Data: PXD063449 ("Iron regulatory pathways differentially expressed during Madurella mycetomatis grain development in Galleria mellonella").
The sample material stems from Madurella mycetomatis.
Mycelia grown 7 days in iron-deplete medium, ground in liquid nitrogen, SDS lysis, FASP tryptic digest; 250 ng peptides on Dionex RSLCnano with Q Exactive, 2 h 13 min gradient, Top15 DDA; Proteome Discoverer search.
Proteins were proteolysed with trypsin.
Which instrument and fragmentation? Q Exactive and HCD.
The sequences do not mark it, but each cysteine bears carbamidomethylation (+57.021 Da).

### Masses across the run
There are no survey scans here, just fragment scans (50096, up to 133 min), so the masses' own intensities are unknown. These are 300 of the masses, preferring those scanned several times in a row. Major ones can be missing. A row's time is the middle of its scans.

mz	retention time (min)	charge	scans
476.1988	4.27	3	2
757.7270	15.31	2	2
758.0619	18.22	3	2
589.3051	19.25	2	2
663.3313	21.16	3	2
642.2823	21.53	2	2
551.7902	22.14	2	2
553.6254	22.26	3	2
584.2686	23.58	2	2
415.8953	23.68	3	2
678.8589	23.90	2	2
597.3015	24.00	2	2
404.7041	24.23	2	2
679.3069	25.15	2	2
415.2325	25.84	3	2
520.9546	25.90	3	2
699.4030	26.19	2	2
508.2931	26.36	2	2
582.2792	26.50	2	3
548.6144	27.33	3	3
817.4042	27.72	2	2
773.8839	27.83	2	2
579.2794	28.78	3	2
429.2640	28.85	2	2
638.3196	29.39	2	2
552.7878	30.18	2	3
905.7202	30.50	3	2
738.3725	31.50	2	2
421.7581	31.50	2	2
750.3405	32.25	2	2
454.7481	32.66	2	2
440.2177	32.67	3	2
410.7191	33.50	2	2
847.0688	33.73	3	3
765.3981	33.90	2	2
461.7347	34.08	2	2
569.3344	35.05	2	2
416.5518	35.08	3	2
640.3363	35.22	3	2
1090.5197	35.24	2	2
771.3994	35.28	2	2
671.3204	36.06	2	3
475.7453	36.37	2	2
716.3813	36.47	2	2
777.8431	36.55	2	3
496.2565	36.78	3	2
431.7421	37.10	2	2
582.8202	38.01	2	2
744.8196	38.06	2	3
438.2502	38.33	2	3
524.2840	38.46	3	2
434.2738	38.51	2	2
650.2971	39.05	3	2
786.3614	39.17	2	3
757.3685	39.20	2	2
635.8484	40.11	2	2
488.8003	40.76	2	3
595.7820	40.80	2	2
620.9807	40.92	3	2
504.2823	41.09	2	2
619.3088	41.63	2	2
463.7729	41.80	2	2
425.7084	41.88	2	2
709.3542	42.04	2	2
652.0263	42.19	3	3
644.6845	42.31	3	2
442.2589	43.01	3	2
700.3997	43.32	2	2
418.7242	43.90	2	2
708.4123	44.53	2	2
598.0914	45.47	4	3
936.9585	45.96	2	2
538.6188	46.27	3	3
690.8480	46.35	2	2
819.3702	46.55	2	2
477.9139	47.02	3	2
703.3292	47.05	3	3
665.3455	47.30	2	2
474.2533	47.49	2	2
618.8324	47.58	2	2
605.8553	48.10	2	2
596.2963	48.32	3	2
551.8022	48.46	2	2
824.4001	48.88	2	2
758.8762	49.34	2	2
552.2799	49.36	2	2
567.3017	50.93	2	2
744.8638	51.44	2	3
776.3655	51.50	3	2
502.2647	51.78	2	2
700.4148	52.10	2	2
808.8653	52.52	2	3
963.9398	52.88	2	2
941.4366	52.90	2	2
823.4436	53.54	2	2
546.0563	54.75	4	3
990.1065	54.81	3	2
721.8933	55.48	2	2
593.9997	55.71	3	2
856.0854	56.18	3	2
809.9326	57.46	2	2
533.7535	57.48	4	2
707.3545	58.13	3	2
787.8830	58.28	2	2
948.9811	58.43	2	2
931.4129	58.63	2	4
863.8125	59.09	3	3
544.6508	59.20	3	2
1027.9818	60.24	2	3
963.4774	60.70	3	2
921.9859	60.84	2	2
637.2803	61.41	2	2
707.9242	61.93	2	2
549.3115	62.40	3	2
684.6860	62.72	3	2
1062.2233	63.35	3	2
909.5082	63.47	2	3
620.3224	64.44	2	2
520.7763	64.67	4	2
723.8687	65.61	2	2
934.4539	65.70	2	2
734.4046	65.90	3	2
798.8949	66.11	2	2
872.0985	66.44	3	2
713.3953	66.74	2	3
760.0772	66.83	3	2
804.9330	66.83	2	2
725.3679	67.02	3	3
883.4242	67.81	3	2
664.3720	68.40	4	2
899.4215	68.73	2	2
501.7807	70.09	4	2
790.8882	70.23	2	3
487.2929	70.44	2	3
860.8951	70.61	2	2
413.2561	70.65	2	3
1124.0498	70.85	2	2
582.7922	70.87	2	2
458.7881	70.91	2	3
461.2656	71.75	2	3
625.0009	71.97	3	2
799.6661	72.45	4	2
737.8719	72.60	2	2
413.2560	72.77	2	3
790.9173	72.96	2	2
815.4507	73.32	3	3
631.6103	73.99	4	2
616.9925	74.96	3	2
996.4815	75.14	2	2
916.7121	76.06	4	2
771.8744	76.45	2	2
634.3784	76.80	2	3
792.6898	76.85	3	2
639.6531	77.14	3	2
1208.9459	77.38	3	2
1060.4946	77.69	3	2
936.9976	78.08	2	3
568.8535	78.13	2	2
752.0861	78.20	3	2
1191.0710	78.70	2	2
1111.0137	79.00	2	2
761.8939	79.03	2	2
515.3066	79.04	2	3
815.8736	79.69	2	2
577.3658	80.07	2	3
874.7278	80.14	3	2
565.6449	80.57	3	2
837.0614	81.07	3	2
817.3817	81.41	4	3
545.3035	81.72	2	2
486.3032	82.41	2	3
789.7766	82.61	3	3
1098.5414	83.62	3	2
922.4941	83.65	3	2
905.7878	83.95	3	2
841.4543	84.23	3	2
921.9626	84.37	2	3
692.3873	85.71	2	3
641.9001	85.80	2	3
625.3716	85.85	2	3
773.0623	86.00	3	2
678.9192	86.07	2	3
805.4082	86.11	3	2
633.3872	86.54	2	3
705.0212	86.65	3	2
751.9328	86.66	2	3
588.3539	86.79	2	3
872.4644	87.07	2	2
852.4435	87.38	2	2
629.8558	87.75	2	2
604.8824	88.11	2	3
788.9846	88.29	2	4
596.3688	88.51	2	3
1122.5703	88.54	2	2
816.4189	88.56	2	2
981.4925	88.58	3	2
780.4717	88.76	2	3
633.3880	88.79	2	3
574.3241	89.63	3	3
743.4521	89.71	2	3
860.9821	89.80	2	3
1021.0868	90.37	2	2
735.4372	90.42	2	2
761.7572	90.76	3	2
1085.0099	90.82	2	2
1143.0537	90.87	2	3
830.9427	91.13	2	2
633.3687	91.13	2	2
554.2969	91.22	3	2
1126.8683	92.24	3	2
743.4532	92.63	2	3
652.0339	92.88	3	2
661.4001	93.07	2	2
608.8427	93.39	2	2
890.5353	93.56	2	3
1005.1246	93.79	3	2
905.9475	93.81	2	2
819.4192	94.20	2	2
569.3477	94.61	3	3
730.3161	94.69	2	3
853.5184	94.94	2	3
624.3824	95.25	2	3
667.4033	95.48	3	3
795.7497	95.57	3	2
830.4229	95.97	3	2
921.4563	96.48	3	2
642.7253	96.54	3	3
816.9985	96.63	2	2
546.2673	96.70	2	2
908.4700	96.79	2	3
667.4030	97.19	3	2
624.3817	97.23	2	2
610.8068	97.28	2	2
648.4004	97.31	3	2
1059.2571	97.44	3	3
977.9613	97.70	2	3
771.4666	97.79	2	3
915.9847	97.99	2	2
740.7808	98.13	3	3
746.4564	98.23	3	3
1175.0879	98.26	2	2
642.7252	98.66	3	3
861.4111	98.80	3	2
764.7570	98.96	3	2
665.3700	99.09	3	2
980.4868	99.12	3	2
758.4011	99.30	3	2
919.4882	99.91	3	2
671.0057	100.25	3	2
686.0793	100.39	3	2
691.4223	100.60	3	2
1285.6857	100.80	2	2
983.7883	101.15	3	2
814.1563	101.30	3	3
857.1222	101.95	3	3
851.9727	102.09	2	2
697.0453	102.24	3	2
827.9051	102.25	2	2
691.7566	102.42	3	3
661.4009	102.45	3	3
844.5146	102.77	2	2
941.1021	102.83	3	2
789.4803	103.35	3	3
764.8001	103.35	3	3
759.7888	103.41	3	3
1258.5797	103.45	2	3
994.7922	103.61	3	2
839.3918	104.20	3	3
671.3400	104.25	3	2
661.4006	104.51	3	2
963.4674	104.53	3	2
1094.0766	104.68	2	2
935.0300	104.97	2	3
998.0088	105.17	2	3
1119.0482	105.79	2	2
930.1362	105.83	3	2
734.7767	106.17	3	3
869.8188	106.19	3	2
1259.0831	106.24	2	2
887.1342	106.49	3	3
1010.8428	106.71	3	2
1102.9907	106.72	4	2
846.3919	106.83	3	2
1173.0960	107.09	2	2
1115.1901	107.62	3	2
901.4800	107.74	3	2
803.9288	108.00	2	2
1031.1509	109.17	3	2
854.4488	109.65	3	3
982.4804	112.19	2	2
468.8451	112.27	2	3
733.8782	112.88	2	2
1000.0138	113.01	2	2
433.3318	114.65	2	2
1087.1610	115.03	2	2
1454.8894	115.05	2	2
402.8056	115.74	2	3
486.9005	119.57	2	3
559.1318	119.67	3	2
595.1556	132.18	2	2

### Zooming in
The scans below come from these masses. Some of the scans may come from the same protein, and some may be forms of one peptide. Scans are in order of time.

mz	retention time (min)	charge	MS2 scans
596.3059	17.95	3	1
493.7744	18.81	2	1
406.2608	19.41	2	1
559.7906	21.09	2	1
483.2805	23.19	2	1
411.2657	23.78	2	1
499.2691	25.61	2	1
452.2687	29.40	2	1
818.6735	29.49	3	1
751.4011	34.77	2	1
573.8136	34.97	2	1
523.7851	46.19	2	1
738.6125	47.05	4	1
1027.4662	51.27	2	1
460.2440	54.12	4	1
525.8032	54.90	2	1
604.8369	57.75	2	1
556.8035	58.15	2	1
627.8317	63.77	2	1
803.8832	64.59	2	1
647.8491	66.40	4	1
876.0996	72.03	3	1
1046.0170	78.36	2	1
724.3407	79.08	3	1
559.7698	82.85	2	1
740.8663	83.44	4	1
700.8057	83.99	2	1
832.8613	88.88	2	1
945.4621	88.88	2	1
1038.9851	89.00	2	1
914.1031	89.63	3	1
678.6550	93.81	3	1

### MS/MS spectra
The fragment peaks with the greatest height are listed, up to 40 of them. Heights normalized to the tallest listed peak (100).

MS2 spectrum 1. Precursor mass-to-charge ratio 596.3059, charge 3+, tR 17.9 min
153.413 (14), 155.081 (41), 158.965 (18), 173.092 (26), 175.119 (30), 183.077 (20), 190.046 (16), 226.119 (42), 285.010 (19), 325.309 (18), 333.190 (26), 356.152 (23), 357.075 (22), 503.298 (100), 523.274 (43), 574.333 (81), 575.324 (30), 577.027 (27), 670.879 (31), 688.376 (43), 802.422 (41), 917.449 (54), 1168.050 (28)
Fragment ions: y1 +R = 175.119; y3 +GT = 333.190; y5 +GI = 503.298; y6 +A = 574.333; y7 +N = 688.376; y8 +N = 802.422; y9 +D = 917.449; y10++ +K = 523.274; b2-H2O = 183.077; a2 = 173.092
Peptide call: EANKEVAKDNNAGIGTR (confidence 99%)
Source protein: Glucose-repressible gene protein (MMYC01_203551, A0A175WBR2)

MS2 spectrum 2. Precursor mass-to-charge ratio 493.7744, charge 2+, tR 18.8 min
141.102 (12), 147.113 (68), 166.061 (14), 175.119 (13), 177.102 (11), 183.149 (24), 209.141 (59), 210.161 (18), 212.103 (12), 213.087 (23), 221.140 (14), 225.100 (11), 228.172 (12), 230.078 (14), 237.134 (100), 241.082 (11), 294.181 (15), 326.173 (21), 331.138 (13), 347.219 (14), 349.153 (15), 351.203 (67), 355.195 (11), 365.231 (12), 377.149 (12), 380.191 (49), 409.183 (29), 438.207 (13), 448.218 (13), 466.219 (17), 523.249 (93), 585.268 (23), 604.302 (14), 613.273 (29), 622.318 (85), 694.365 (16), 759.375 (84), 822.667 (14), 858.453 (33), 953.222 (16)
Fragment ions: y1 +K = 147.113; y2 +F = 294.181; y3 +G = 351.203; y5 +GD = 523.249; y6 +V = 622.318; y7 +H = 759.375; y7++ = 380.191; y8 +V = 858.453; b2 +KV = 228.172; b3 +H = 365.231; y4-H2O = 448.218; y6-H2O = 604.302; b2-H2O = 210.161; b3-H2O = 347.219; VH-CO internal = 209.141; GDG internal = 230.078; VH internal = 237.134; HVGD internal = 409.183
Peptide call: KVHVGDGFK (confidence 99%)
Source protein: Spermidine synthase (MMYC01_209335, A0A175VSA2)

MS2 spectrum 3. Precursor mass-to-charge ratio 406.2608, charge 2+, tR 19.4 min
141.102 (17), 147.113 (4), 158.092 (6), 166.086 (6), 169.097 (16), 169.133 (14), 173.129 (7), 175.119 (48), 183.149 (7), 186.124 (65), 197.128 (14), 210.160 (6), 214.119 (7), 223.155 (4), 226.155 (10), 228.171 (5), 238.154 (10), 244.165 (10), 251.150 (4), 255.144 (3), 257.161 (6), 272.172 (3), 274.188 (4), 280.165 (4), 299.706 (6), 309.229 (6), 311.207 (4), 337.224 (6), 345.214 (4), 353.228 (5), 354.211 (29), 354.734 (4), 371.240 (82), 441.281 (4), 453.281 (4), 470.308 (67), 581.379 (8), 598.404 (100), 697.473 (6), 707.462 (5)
Fragment ions: y1 +R = 175.119; y2 +V = 274.188; y3 +P = 371.240; y4 +V = 470.308; y5 +K = 598.404; y5++ = 299.706; y6 +V = 697.473; b2 +NV = 214.119; b4 +KV = 441.281; y1-NH3 = 158.092; y2-NH3 = 257.161; y3-H2O = 353.228; y3-NH3 = 354.211; y4-NH3 = 453.281; y5-NH3 = 581.379; a2 = 186.124; VP-CO internal = 169.133; VP internal = 197.128; VK internal = 228.171
Peptide call: NVKVPVR (confidence 99%)
Source protein: Spermidine synthase (MMYC01_209335, A0A175VSA2)

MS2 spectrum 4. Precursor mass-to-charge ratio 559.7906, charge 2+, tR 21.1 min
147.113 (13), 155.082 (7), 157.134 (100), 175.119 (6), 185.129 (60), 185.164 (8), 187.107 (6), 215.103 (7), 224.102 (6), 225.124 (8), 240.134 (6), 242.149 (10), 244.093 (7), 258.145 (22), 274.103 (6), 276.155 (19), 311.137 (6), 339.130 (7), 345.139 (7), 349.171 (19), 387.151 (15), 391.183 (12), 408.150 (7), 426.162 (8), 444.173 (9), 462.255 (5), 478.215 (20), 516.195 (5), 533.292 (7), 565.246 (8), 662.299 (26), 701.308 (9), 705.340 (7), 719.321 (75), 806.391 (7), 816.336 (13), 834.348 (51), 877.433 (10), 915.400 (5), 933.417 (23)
Fragment ions: y1 +K = 147.113; y3 +SD = 349.171; y4 +I = 462.255; y5 +A = 533.292; y7 +GD = 705.340; y8 +T = 806.391; y9 +A = 877.433; b2 +LQ = 242.149; y5-H2O++ = 258.145; b2-NH3 = 225.124
Peptide call: LQATGDAISDK (confidence 99%)
Source protein: Glucose-repressible gene protein (MMYC01_203551, A0A175WBR2)

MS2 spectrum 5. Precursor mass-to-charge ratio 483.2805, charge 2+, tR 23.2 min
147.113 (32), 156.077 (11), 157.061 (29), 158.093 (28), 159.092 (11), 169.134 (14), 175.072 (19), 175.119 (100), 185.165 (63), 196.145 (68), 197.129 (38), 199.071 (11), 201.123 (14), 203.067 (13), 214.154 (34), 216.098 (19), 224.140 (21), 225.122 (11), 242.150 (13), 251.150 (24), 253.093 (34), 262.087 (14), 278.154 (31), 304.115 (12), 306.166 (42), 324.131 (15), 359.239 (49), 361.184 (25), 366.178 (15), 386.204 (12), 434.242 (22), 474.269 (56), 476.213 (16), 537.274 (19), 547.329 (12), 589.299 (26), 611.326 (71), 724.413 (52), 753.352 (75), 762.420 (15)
Fragment ions: y1 +R = 175.119; y3 +AL = 359.239; y4 +D = 474.269; y5 +H = 611.326; y5++ = 306.166; y6 +L = 724.413; b2 +QL = 242.150; y1-NH3 = 158.093; b2-H2O = 224.140; b2-NH3 = 225.122; b5-H2O = 589.299; a2 = 214.154; LH internal = 251.150; HD internal = 253.093; HDA internal = 324.131; LHD internal = 366.178
Peptide call: QLLHDALR (confidence 99%)
Source protein: Spermidine synthase (MMYC01_209335, A0A175VSA2)

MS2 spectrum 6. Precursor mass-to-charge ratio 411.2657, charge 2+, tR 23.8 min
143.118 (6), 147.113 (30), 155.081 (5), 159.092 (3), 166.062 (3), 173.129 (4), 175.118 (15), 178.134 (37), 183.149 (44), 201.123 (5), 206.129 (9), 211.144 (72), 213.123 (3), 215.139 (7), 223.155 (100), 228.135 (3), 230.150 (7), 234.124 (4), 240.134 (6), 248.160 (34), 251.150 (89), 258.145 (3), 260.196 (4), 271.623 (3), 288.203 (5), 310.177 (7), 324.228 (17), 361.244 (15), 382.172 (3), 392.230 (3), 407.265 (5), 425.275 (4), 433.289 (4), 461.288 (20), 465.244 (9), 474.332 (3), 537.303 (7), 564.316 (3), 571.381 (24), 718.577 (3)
Fragment ions: y1 +K = 147.113; y2 +T = 248.160; y3 +I = 361.244; y4 +L = 474.332; y5 +P = 571.381; b2 +HL = 251.150; b4 +PL = 461.288; y2-H2O = 230.150; a2 = 223.155; a4 = 433.289; LP-CO internal = 183.149; LP internal = 211.144; IT internal = 215.139; LPL internal = 324.228; PLIT internal = 425.275
Peptide call: HLPLITK (confidence 98%)
Source protein: Spermidine synthase (MMYC01_209335, A0A175VSA2)

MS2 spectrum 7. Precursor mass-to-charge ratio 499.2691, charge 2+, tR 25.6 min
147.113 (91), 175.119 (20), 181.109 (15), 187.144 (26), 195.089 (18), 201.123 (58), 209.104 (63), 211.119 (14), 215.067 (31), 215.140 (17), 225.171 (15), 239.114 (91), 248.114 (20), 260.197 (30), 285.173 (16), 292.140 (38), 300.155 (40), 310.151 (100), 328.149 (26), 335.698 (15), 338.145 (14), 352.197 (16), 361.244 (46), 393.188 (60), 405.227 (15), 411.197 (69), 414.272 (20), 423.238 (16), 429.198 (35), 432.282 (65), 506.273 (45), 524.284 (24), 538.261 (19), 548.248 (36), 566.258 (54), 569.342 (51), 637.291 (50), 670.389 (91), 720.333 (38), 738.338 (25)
Fragment ions: y1 +K = 147.113; y2 +I = 260.197; y3 +T = 361.244; y4 +A = 432.282; y5 +H = 569.342; y5++ = 285.173; y6 +T = 670.389; y6++ = 335.698; b2 +(+42.01)-GD = 215.067; b3 +I = 328.149; b4 +T = 429.198; b5 +H = 566.258; b6 +A = 637.291; b7 +T = 738.338; y4-H2O = 414.272; b5-H2O = 548.248; b7-H2O = 720.333; a3 = 300.155; a5 = 538.261; HA-CO internal = 181.109; IT-CO internal = 187.144; HA internal = 209.104; TH-CO internal = 211.119; IT internal = 215.140; TH internal = 239.114; THA-H2O internal = 292.140; THA internal = 310.151; ITH internal = 352.197; THAT internal = 411.197; ITHA internal = 423.238
Peptide call: (+42.01)-GDITHATIK (confidence 99%)
Source protein: Spermidine synthase (MMYC01_209335, A0A175VSA2)

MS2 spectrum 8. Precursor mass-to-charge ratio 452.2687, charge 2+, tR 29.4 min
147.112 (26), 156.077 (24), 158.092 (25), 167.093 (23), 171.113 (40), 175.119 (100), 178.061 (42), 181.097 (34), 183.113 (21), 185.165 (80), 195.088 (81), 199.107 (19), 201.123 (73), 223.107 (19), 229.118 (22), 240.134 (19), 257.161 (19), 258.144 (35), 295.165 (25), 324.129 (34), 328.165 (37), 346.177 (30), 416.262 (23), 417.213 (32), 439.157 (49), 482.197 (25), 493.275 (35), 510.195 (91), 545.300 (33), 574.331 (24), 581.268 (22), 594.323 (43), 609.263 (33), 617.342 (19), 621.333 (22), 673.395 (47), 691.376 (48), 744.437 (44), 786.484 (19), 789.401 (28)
Fragment ions: y1 +K = 147.112; y4 +FAQ = 493.275; y5 +T = 594.323; y6 +P = 691.376; y2-H2O = 257.161; y2-NH3 = 258.144; a2 = 185.165
Peptide call: VLPTFAQK (confidence 99%)
Source protein: Spermidine synthase (MMYC01_209335, A0A175VSA2)

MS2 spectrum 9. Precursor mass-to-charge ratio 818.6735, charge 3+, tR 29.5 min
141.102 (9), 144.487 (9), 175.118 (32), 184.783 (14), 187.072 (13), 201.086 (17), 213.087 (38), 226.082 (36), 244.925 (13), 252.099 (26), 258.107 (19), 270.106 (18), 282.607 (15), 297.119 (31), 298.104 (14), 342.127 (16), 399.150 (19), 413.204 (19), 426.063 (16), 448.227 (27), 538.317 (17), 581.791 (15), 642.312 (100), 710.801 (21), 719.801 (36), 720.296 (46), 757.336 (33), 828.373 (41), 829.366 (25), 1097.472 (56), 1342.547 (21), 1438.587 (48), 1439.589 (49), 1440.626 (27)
Fragment ions: y1 +R = 175.118; y3 +WS = 448.227; y5 +GH = 642.312; y6 +D = 757.336; y7 +A = 828.373; y10 +GPD = 1097.472; y13 +PDE = 1438.587; y13++ = 719.801; y13-H2O++ = 710.801; b2-H2O = 226.082; b3-H2O = 297.119; b3-NH3 = 298.104; EG internal = 187.072; AE internal = 201.086; PD internal = 213.087; AEG internal = 258.107; GPD internal = 270.106; PDE internal = 342.127; PDEG internal = 399.150; y13 13C = 1439.589
Peptide call: ENAEGEEASVPDEGPDADGHWSR (confidence 90%)
Source protein: Translation machinery-associated protein 20 (MMYC01_208069, A0A175VU46)

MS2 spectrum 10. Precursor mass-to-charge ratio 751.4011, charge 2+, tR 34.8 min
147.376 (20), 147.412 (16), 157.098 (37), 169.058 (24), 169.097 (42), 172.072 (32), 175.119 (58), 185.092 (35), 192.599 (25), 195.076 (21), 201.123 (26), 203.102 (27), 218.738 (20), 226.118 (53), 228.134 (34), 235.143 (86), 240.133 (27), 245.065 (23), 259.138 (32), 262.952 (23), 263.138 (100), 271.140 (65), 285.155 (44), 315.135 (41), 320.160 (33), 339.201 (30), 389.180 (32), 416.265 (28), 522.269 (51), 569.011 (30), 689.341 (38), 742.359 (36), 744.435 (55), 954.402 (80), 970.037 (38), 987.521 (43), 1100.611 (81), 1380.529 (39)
Fragment ions: y1 +R = 175.119; y7 = 744.435; y9 +QD = 987.521; y10 +L = 1100.611; b2 +TT = 203.102; y2-NH3 = 259.138; b2-H2O = 185.092; ANV internal = 285.155
Peptide call: TTAGALQDANVAITR (confidence 90%)
Source protein: Phosphoinositide phosphatase SAC1 (MMYC01_200346, A0A175WHU9)

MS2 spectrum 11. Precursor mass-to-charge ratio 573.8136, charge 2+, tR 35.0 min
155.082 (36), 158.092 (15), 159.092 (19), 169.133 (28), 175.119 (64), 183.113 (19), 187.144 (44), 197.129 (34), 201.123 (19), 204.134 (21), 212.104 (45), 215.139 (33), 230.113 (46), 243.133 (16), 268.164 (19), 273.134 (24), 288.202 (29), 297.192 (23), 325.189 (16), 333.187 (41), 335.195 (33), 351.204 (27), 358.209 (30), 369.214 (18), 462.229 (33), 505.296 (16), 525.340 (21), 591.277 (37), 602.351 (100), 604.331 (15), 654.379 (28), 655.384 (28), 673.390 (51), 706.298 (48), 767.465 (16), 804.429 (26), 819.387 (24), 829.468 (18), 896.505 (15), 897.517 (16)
Fragment ions: y3 +TSK = 335.195; y5 +GL = 505.296; y6 +P = 602.351; y7 +A = 673.390; y8 +M = 804.429; b3 +GAT = 230.113; y7-H2O = 655.384; b3-H2O = 212.104; b4-H2O = 325.189; PGL internal = 268.164; PGLT internal = 369.214
Peptide call: GATLMAPGLTSK (confidence 99%)
Source protein: Translation machinery-associated protein 20 (MMYC01_208069, A0A175VU46)

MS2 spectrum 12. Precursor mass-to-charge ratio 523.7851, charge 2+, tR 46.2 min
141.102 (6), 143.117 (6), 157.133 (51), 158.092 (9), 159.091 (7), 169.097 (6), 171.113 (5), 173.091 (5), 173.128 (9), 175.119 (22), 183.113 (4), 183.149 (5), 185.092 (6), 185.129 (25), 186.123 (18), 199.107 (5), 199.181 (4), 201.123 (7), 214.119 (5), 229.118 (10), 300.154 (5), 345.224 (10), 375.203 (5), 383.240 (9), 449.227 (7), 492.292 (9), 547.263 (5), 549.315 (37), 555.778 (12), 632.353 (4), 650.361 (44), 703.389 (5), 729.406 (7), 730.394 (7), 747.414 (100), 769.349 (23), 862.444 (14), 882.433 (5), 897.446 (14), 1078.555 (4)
Fragment ions: y1 +R = 175.119; y6 = 650.361; y7 +P = 747.414; y8 +D = 862.444; b2 +AL = 185.129; b3 +D = 300.154; y1-NH3 = 158.092; y6-H2O = 632.353; y7-H2O = 729.406; y7-NH3 = 730.394; a2 = 157.133; PS internal = 185.092; LD-CO internal = 201.123; LD internal = 229.118
Peptide call: ALDPPSPPPR (confidence 85%) or none of these (confidence 15%)
Source protein: COPII coat assembly protein sec16 (MMYC01_209551, A0A175VU42)

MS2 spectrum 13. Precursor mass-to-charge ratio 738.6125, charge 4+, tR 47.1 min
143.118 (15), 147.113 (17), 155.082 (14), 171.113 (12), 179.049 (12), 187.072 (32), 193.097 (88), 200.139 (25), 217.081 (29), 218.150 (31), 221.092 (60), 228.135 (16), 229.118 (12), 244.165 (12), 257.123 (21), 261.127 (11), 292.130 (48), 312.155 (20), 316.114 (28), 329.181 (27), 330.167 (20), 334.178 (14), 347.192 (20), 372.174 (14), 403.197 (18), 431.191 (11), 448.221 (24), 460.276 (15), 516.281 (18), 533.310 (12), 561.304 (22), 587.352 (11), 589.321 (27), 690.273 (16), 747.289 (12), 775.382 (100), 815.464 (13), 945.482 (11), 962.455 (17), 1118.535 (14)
Fragment ions: y1 +K = 147.113; y2 +A = 218.150; y3 +E = 347.192; y4 +I = 460.276; y5 +E = 589.321; y7 +GE = 775.382; y9 +GL = 945.482; b2 +GY = 221.092; b3 +A = 292.130; b9 = 962.455; y2-H2O = 200.139; y3-H2O = 329.181; y3-NH3 = 330.167; a2 = 193.097; GL-CO internal = 143.118; PG internal = 155.082; GL internal = 171.113; EG internal = 187.072; SE internal = 217.081; NL internal = 228.135; AAN internal = 257.123; GEE internal = 316.114; EEI internal = 372.174
Peptide call: GYAANLKDEINKPGFSEGDGLGEEIEAK (confidence 90%)
Source protein: Nucleoporin NUP57 (MMYC01_201292, A0A175WFS7)

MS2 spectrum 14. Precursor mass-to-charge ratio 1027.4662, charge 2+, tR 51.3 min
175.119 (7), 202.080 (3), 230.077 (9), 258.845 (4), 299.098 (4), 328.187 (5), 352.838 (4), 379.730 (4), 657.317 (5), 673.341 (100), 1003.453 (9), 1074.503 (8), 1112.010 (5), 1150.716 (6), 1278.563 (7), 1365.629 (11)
Fragment ions: y1 +R = 175.119; y5 = 673.341; y9 = 1003.453; y10 +A = 1074.503; y12 +GF = 1278.563; y13 +S = 1365.629; b2 +ND = 230.077; b3-H2O = 299.098; a2 = 202.080
Peptide call: NDSTTGLSGFAGSADPSWQR (confidence 90%)
Source protein: Phosphoinositide phosphatase SAC1 (MMYC01_200346, A0A175WHU9)

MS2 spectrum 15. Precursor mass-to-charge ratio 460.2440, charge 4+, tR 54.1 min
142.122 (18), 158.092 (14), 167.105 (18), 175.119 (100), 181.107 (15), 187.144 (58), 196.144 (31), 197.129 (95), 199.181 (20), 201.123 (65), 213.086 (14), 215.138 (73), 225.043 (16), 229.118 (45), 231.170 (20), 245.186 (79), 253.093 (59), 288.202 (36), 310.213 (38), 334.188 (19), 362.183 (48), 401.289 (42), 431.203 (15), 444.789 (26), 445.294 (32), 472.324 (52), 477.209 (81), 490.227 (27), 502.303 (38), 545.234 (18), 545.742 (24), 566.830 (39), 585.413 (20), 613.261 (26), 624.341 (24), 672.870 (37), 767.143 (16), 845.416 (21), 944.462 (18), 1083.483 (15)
Fragment ions: y1 +R = 175.119; y2 +L = 288.202; y3 +L = 401.289; y4 +A = 472.324; y5 +L = 585.413; y7++ +RF = 444.789; y8++ +D = 502.303; y9++ +E = 566.830; y10++ +D = 624.341; y11++ +P = 672.870; y1-NH3 = 158.092; b3-NH3 = 362.183; b4-NH3 = 477.209; b9-NH3++ = 545.234; PDEDR internal = 613.261
Peptide call: QIHDPDEDRFLALLR (confidence 99%)
Source protein: Phosphoinositide phosphatase SAC1 (MMYC01_200346, A0A175WHU9)

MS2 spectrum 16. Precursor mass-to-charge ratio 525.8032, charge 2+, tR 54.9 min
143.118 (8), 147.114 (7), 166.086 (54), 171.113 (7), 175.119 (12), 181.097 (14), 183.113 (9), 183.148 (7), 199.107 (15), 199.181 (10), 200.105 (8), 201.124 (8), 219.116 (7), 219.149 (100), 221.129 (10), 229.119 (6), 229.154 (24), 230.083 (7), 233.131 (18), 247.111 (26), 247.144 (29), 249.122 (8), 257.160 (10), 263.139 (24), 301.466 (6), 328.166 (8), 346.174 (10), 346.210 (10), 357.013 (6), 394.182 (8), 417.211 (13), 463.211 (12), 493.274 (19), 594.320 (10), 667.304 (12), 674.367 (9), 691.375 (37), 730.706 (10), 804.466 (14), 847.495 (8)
Against scan 8, this peptide measures about 147.07 Da heavier. Recurring here: that scan's y1, y4, y5 and y6.
Fragment ions: y1 +K = 147.114; y3 +AQ = 346.210; y4 +F = 493.274; y5 +T = 594.320; y6 +P = 691.375; y7 +L = 804.466; b2 +FV = 247.144; y2-H2O = 257.160; a2 = 219.149; PTF-H2O internal = 328.166; PTF internal = 346.174; PTFA internal = 417.211
Peptide call: FVLPTFAQK (confidence 99%)
Source protein: Spermidine synthase (MMYC01_209335, A0A175VSA2)

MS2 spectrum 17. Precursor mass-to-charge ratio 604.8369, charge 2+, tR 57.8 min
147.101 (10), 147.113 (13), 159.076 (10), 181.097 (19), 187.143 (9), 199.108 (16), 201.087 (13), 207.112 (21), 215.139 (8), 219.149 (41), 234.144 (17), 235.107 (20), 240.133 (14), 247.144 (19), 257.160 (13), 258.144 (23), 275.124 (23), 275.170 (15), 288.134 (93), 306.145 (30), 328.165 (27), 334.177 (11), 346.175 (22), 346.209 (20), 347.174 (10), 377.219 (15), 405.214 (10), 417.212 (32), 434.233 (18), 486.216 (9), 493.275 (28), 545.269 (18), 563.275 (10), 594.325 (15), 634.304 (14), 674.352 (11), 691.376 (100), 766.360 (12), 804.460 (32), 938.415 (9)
Relative to scan 16, this peptide measures about 158.07 Da heavier. Shared peaks include that scan's y1, y3, y4, y5, y6 and y7. Shifted by that mass: that scan's b2 to 405.214 (b4 here).
Fragment ions: y1 +K = 147.113; y2 +Q = 275.170; y3 +A = 346.209; y4 +F = 493.275; y5 +T = 594.325; y6 +P = 691.376; y7 +L = 804.460; b2 +AS = 159.076; b3 +F = 306.145; b4 +V = 405.214; y2-H2O = 257.160; y2-NH3 = 258.144; y6-NH3 = 674.352; b3-H2O = 288.134; a4 = 377.219; PT-H2O internal = 181.097; PT internal = 199.108; SF-CO internal = 207.112; FV-CO internal = 219.149; SF internal = 235.107; FV internal = 247.144; PTF-H2O internal = 328.165; SFV internal = 334.177; PTF internal = 346.175; PTFA internal = 417.212; PTFAQ internal = 545.269
Peptide call: ASFVLPTFAQK (confidence 99%)
Source protein: Spermidine synthase (MMYC01_209335, A0A175VSA2)

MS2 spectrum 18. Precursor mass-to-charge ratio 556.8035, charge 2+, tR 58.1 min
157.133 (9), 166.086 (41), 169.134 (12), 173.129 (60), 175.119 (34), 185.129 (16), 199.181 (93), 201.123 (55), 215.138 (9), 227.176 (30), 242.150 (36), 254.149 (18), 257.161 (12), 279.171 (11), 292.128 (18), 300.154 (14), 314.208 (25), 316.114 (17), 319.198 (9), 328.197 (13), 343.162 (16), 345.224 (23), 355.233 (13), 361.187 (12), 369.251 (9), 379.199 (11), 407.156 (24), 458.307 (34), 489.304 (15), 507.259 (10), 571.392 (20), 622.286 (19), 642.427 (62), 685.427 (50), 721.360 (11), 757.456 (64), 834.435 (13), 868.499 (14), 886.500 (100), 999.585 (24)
Fragment ions: y1 +F = 166.086; y2 +I = 279.171; b3 +SKY = 379.199; b4 +Q = 507.259; b5 +D = 622.286; b6 +V = 721.360; b7 +L = 834.435; b3-H2O = 361.187
Peptide call: SKYQDVLIF (confidence 90%)
Source protein: Spermidine synthase (MMYC01_209335, A0A175VSA2)

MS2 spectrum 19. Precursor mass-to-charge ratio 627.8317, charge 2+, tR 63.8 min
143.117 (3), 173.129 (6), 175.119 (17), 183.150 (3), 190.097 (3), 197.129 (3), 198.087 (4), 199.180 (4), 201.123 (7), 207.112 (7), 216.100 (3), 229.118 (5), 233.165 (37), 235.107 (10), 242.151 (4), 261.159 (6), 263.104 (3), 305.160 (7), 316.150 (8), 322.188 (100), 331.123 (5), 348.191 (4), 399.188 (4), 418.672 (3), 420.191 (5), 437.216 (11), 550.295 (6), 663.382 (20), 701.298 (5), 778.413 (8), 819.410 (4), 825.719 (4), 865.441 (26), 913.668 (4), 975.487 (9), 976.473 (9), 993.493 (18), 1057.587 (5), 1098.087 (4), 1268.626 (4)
Fragment ions: y1 +R = 175.119; y2 +F = 322.188; y3 +D = 437.216; y4 +I = 550.295; y5 +L = 663.382; y6 +D = 778.413; y7 +S = 865.441; y8 +Q = 993.493; b2 +FL = 261.159; y2-NH3 = 305.160; y3-NH3 = 420.191; y8-H2O = 975.487; y8-NH3 = 976.473; a2 = 233.165; QS-H2O internal = 198.087; DL-CO internal = 201.123; QS internal = 216.100; DL internal = 229.118; DF-CO internal = 235.107; LQ internal = 242.151; DF internal = 263.104; SDL internal = 316.150; QSD internal = 331.123
Peptide call: FLQSDLIDFR via the M+1 peak (confidence 99%)
Source protein: Phosphoinositide phosphatase SAC1 (MMYC01_200346, A0A175WHU9)

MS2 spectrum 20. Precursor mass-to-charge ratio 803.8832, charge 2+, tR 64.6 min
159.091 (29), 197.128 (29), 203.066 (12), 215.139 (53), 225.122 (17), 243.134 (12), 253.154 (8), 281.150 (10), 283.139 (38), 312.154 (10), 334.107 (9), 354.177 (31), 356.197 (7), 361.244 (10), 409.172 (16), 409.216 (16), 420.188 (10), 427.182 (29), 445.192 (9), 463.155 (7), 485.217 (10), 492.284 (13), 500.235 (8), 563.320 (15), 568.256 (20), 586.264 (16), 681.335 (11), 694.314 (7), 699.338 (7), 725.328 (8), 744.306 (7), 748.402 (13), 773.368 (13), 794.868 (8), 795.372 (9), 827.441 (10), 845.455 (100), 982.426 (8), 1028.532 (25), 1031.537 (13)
Fragment ions: y3 +TLK = 361.244; y4 +M = 492.284; y5 +A = 563.320; y7 +GQ = 748.402; y8 +P = 845.455; y9 +W = 1031.537; b2 +EI = 243.134; b4 +SD = 445.192; y8-H2O = 827.441; b2-H2O = 225.122; b3-H2O = 312.154; b4-H2O = 427.182; b6-H2O = 744.306; a2 = 215.139; prec-NH3++ = 795.372; SD internal = 203.066; PGQ internal = 283.139; SDM internal = 334.107; PGQA internal = 354.177; PGQAM internal = 485.217; PGQAMT internal = 586.264; immonium W = 159.091
Peptide call: EISDMWPGQAMTLK (confidence 99%)
Source protein: Spermidine synthase (MMYC01_209335, A0A175VSA2)

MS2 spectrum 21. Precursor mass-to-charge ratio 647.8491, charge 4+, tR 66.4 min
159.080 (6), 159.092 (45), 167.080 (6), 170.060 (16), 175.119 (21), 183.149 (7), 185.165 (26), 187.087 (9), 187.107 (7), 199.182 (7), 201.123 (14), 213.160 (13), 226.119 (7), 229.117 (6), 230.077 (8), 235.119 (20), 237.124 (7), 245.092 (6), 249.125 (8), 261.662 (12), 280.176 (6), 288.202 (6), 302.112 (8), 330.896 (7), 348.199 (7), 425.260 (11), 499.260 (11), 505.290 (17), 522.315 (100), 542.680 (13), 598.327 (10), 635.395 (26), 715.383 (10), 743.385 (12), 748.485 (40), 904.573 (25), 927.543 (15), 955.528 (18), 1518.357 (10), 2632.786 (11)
Fragment ions: y1 +R = 175.119; y2 +L = 288.202; y3 +H = 425.260; y4 +P = 522.315; y4++ = 261.662; y5 +L = 635.395; y6 +L = 748.485; y8 +GV = 904.573; b2 +VL = 213.160; b5 +DNR = 598.327; b6++ +P = 348.199; b8 +LF = 955.528; y4-NH3 = 505.290; y13-H2O++ = 715.383; a2 = 185.165; a8 = 927.543; LD-CO internal = 201.123; LD internal = 229.117; DN internal = 230.077; PH internal = 235.119; LDNR internal = 499.260; immonium W = 159.092
Peptide call: VLDNRPLFWQEGNDGVLLPHLR (confidence 99%)
Source protein: Translation machinery-associated protein 20 (MMYC01_208069, A0A175VU46)

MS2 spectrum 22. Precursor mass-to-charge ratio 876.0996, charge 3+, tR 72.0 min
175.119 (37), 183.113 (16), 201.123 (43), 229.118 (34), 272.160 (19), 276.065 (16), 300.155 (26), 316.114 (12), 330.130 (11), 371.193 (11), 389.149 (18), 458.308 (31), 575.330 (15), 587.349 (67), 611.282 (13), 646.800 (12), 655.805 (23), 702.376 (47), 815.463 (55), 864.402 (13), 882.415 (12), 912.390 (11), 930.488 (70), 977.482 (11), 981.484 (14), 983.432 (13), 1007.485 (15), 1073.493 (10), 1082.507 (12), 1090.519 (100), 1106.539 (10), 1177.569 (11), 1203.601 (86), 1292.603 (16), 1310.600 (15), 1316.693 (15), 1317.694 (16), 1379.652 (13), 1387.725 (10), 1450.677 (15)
Fragment ions: y1 +R = 175.119; y4 +AVI = 458.308; y5 +E = 587.349; y6 +D = 702.376; y7 +I = 815.463; y8 +D = 930.488; y9 +C = 1090.519; y10 +L = 1203.601; y11 +I = 1316.693; y12 +A = 1387.725; b2 +EV = 229.118; b7 = 882.415; b8 +V = 981.484; b11 +EEA = 1310.600; b11++ = 655.805; y9-NH3 = 1073.493; b5-H2O = 575.330; b7-H2O = 864.402; b10-H2O++ = 611.282; b11-H2O = 1292.603; b11-H2O++ = 646.800; a2 = 201.123; CD internal = 276.065; EAV internal = 300.155; DEA internal = 316.114; EEA internal = 330.130; ECV internal = 389.149; y11 13C = 1317.694
Peptide call: EVVKHECVEEAILCDIDEAVIR (confidence 99%)
Source protein: Spermidine synthase (MMYC01_209335, A0A175VSA2)

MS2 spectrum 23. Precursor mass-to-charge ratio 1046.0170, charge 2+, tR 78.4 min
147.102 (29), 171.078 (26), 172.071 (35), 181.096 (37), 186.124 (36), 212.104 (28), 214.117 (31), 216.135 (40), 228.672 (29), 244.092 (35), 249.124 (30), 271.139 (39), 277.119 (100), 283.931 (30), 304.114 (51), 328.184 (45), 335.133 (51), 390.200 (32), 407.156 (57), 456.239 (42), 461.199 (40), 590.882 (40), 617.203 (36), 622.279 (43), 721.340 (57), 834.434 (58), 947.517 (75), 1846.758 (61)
Fragment ions: b2 +SK = 216.135; b5 +YQD = 622.279; b6 +V = 721.340; b7 +L = 834.434; b8 +I = 947.517; y3-NH3 = 328.184; GNV internal = 271.139; STD internal = 304.114; YGN internal = 335.133; IFE internal = 390.200; YQD internal = 407.156
Peptide call: SKYQDVLIFESTDYGNVL (confidence 90%)
Source protein: Spermidine synthase (MMYC01_209335, A0A175VSA2)

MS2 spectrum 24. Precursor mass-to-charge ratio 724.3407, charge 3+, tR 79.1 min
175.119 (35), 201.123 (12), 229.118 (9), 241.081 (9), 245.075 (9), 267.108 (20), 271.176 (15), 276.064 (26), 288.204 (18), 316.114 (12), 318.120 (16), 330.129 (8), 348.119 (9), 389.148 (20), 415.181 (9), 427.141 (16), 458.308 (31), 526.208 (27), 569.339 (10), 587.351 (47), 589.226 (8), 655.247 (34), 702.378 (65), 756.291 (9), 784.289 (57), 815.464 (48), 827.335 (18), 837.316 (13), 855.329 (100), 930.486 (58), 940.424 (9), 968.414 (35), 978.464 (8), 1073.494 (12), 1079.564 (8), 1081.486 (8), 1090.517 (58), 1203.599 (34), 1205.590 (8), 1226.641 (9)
Against scan 22, the neutral mass is about 455.28 Da lighter. Recurring here: that scan's y1, y4, y5, y6, y7, y8, y9 and y10. Shifted by that mass: that scan's b7 to 427.141 (b3 here), b8 to 526.208 (b4 here), b11 to 855.329 (b7 here).
Fragment ions: y1 +R = 175.119; y2 +I = 288.204; y4 +AV = 458.308; y5 +E = 587.351; y6 +D = 702.378; y7 +I = 815.464; y8 +D = 930.486; y9 +C = 1090.517; y10 +L = 1203.599; b2 +HE = 267.108; b3 +C = 427.141; b4 +V = 526.208; b5 +E = 655.247; b6 +E = 784.289; b7 +A = 855.329; b8 +I = 968.414; y2-NH3 = 271.176; y5-H2O = 569.339; y9-NH3 = 1073.494; b7-H2O = 837.316; a7 = 827.335; a8 = 940.424; VE-CO internal = 201.123; VE internal = 229.118; DE internal = 245.075; CD internal = 276.064; DEA internal = 316.114; EEA internal = 330.129; ECV internal = 389.148; DEAV internal = 415.181
Peptide call: HECVEEAILCDIDEAVIR (confidence 99%)
Source protein: Spermidine synthase (MMYC01_209335, A0A175VSA2)

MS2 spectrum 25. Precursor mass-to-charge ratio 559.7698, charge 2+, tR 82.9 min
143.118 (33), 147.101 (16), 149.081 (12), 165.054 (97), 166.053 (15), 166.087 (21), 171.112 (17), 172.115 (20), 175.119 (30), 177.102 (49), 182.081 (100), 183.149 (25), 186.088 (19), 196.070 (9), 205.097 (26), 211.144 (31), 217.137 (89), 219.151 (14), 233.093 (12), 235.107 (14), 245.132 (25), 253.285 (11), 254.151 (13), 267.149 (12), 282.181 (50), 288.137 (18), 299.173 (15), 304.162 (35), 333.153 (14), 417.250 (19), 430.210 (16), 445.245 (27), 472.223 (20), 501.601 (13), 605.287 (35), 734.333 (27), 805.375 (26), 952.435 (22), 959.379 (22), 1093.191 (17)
Fragment ions: -
Peptide call: not identified

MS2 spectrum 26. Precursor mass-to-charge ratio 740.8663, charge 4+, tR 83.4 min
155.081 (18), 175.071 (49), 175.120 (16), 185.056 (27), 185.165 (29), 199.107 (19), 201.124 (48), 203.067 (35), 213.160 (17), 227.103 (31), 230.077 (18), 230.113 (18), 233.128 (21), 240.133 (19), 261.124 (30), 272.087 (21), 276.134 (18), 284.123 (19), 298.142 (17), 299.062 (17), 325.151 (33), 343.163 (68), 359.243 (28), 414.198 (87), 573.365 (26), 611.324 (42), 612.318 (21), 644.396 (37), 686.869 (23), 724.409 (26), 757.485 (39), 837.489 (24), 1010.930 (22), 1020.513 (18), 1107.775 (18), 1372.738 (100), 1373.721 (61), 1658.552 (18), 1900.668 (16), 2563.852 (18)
Against scan 5, the neutral mass is about 1994.89 Da heavier. Recurring here: scan 5's y1, y3, y5 and y6.
Fragment ions: y1 +R = 175.120; y3 +AL = 359.243; y5 +HD = 611.324; y6 +L = 724.409; y7 +L = 837.489; y11 = 1372.738; y11++ = 686.869; b2 +DS = 203.067; b2-H2O = 185.056; b3-H2O = 272.087; a2 = 175.071; PEG internal = 284.123; PAE internal = 298.142
Peptide call: DSSDPEGPAESLFQKPYFQLLHDALR (confidence 90%)
Source protein: Spermidine synthase (MMYC01_209335, A0A175VSA2)

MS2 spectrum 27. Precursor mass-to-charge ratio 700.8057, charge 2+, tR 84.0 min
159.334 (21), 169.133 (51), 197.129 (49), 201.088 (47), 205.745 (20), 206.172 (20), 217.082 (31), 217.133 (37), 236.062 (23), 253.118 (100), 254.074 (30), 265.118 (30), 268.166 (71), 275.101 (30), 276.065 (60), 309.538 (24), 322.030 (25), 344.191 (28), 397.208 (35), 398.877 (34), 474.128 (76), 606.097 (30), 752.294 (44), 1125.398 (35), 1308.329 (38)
Fragment ions: y2 +YA = 253.118; b2 +DC = 276.065; b6 = 752.294; b4-H2O = 474.128; PVA internal = 268.166; PVAE internal = 397.208
Peptide call: DCSEIFPVAEYA (confidence 75%) or none of these (confidence 25%)
Source protein: Spermidine synthase (MMYC01_209335, A0A175VSA2), if the peptide is right

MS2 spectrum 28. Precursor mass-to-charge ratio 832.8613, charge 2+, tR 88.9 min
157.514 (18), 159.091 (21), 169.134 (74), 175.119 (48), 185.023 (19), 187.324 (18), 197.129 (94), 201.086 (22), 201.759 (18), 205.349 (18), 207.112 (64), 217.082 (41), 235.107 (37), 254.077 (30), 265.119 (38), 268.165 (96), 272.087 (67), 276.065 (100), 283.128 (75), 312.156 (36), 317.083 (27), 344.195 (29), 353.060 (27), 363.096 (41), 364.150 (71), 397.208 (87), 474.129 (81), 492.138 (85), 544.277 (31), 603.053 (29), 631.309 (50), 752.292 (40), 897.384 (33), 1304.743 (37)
Fragment ions: y2 +YT = 283.128; b2 +DC = 276.065; b3 +S = 363.096; b4 +E = 492.138; b6 +IF = 752.292; y2-H2O = 265.119; b4-H2O = 474.129; PVA internal = 268.165; FPV internal = 344.195; AEY internal = 364.150; PVAE internal = 397.208; PVAEYA internal = 631.309
Peptide call: DCSEIFPVAEYAYT (confidence 90%)
Source protein: Spermidine synthase (MMYC01_209335, A0A175VSA2)

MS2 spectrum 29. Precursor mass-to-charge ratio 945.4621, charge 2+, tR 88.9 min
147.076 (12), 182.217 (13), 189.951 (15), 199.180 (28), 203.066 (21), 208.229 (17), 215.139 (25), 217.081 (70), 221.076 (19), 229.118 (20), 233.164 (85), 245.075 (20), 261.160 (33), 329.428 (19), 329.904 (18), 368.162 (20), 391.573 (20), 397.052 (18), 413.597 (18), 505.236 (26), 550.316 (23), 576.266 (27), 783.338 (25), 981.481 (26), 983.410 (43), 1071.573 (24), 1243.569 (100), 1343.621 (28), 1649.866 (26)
Fragment ions: y2 +DS = 221.076; b2 +FL = 261.160; b4 +DE = 505.236; b8 = 981.481; b10 +FD = 1243.569; y2-H2O = 203.066; a2 = 233.164
Peptide call: FLDEYKNAFDVIITDS (confidence 90%)
Source protein: Spermidine synthase (MMYC01_209335, A0A175VSA2)

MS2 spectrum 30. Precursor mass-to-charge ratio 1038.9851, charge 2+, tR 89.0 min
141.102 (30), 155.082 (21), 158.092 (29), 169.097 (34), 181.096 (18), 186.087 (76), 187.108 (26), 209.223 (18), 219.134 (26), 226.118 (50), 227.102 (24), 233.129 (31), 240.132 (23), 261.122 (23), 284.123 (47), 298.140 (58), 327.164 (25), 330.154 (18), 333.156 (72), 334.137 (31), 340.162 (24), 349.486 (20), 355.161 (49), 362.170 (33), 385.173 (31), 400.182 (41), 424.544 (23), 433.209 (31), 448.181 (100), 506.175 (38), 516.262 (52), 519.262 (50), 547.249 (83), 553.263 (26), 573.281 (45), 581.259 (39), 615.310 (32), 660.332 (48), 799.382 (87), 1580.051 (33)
Fragment ions: y2 +SL = 219.134; y5 +PAE = 516.262; y6 +G = 573.281; y8 +PE = 799.382; b2 +NA = 186.087; b3 +F = 333.156; b4 +D = 448.181; b5 +V = 547.249; b6 +I = 660.332; a2 = 158.092; GPA internal = 226.118; PEG internal = 284.123; PAE internal = 298.140; AFD internal = 334.137; EGPA internal = 355.161; FDV internal = 362.170; PAES internal = 385.173; AFDV internal = 433.209; PEGPAE internal = 581.259
Peptide call: NAFDVIITDSSDPEGPAESL (confidence 90%)
Source protein: Spermidine synthase (MMYC01_209335, A0A175VSA2)

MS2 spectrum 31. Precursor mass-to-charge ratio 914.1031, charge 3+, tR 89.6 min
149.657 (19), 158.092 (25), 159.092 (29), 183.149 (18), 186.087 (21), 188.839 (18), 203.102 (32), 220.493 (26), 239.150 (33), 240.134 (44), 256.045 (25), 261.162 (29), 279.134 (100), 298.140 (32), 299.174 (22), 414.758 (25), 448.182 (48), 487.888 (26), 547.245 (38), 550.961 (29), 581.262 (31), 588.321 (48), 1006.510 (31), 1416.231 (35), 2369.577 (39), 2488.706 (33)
Compared with scan 30, the neutral mass is about 663.33 Da heavier. Shared peaks include scan 30's b2, b4 and b5.
Fragment ions: y2 +PY = 279.134; b2 +NA = 186.087; b4 +FD = 448.182; b5 +V = 547.245; a2 = 158.092; PAE internal = 298.140
Peptide call: NAFDVIITDSSDPEGPAESLFQKPY (confidence 60%) or none of these (confidence 40%)
Source protein: Spermidine synthase (MMYC01_209335, A0A175VSA2), if the peptide is right

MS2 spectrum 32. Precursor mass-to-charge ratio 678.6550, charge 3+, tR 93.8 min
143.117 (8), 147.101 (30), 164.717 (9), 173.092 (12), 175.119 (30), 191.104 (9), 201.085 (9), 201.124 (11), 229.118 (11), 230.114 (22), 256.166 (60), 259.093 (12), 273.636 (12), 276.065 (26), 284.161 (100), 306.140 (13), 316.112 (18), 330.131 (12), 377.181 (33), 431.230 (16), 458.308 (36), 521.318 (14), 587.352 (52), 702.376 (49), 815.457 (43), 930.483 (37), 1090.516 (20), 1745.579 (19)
Relative to scan 24, this peptide measures about 137.06 Da lighter. Shared peaks include scan 24's y1, y4, y5, y6, y7, y8 and y9.
Fragment ions: y1 +R = 175.119; y4 +AVI = 458.308; y5 +E = 587.352; y6 +D = 702.376; y7 +I = 815.457; y8 +D = 930.483; y9 +C = 1090.516; DEA internal = 316.112; EEA internal = 330.131
Peptide call: ECVEEAILCDIDEAVIR (confidence 90%)
Source protein: Spermidine synthase (MMYC01_209335, A0A175VSA2)

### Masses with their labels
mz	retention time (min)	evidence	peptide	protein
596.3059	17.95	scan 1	EANKEVAKDNNAGIGTR	Glucose-repressible gene protein (A0A175WBR2)
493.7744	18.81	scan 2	KVHVGDGFK	Spermidine synthase (A0A175VSA2)
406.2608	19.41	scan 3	NVKVPVR	Spermidine synthase (A0A175VSA2)
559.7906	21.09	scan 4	LQATGDAISDK	Glucose-repressible gene protein (A0A175WBR2)
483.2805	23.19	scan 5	QLLHDALR	Spermidine synthase (A0A175VSA2)
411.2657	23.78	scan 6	HLPLITK	Spermidine synthase (A0A175VSA2)
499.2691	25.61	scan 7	(+42.01)-GDITHATIK	Spermidine synthase (A0A175VSA2)
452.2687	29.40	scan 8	VLPTFAQK	Spermidine synthase (A0A175VSA2)
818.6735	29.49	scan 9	ENAEGEEASVPDEGPDADGHWSR	Translation machinery-associated protein 20 (A0A175VU46)
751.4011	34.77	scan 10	TTAGALQDANVAITR	Phosphoinositide phosphatase SAC1 (A0A175WHU9)
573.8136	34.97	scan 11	GATLMAPGLTSK	Translation machinery-associated protein 20 (A0A175VU46)
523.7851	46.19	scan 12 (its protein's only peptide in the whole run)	ALDPPSPPPR	COPII coat assembly protein sec16 (A0A175VU42) (rests on one peptide)
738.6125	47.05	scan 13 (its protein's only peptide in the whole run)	GYAANLKDEINKPGFSEGDGLGEEIEAK	Nucleoporin NUP57 (A0A175WFS7) (rests on one peptide)
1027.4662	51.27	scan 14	NDSTTGLSGFAGSADPSWQR	Phosphoinositide phosphatase SAC1 (A0A175WHU9)
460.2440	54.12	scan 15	QIHDPDEDRFLALLR	Phosphoinositide phosphatase SAC1 (A0A175WHU9)
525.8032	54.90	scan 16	FVLPTFAQK	Spermidine synthase (A0A175VSA2)
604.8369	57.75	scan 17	ASFVLPTFAQK	Spermidine synthase (A0A175VSA2)
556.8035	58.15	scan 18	SKYQDVLIF	Spermidine synthase (A0A175VSA2)
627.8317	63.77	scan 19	FLQSDLIDFR via the M+1 peak	Phosphoinositide phosphatase SAC1 (A0A175WHU9)
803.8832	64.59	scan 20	EISDMWPGQAMTLK	Spermidine synthase (A0A175VSA2)
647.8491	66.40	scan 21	VLDNRPLFWQEGNDGVLLPHLR	Translation machinery-associated protein 20 (A0A175VU46)
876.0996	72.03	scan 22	EVVKHECVEEAILCDIDEAVIR	Spermidine synthase (A0A175VSA2)
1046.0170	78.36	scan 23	SKYQDVLIFESTDYGNVL	Spermidine synthase (A0A175VSA2)
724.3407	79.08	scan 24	HECVEEAILCDIDEAVIR	Spermidine synthase (A0A175VSA2)
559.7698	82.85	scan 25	unassigned	-
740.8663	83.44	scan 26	DSSDPEGPAESLFQKPYFQLLHDALR	Spermidine synthase (A0A175VSA2)
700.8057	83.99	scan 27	DCSEIFPVAEYA (uncertain)	Spermidine synthase (A0A175VSA2), if the peptide is right
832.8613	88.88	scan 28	DCSEIFPVAEYAYT	Spermidine synthase (A0A175VSA2)
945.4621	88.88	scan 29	FLDEYKNAFDVIITDS	Spermidine synthase (A0A175VSA2)
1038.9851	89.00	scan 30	NAFDVIITDSSDPEGPAESL	Spermidine synthase (A0A175VSA2)
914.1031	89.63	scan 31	NAFDVIITDSSDPEGPAESLFQKPY (uncertain)	Spermidine synthase (A0A175VSA2), if the peptide is right
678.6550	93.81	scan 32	ECVEEAILCDIDEAVIR	Spermidine synthase (A0A175VSA2)

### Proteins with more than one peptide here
- Scans 1 and 4: 2 peptides of Glucose-repressible gene protein (MMYC01_203551, A0A175WBR2). These scans cover residues 25-52 of its 71 residues.
- Scans 2, 3, 5, 6, 7, 8, 16, 17, 18, 20, 22, 23, 24, 26, 28, 29, 30 and 32: 18 peptides of Spermidine synthase (MMYC01_209335, A0A175VSA2). These scans cover residues 2-10, 16-29, 39-56, 103-124, 143-191, 207-213, 217-230, 252-258 and 279-289 of its 292 residues. Scans 27 and 31 may belong here too.
- Scans 9, 11 and 21: 3 peptides of Translation machinery-associated protein 20 (MMYC01_208069, A0A175VU46). These scans cover residues 60-81, 106-117 and 135-157 of its 213 residues.
- Scans 10, 14, 15 and 19: 4 peptides of Phosphoinositide phosphatase SAC1 (MMYC01_200346, A0A175WHU9). These scans cover residues 105-119, 164-173, 252-271 and 536-550 of its 705 residues.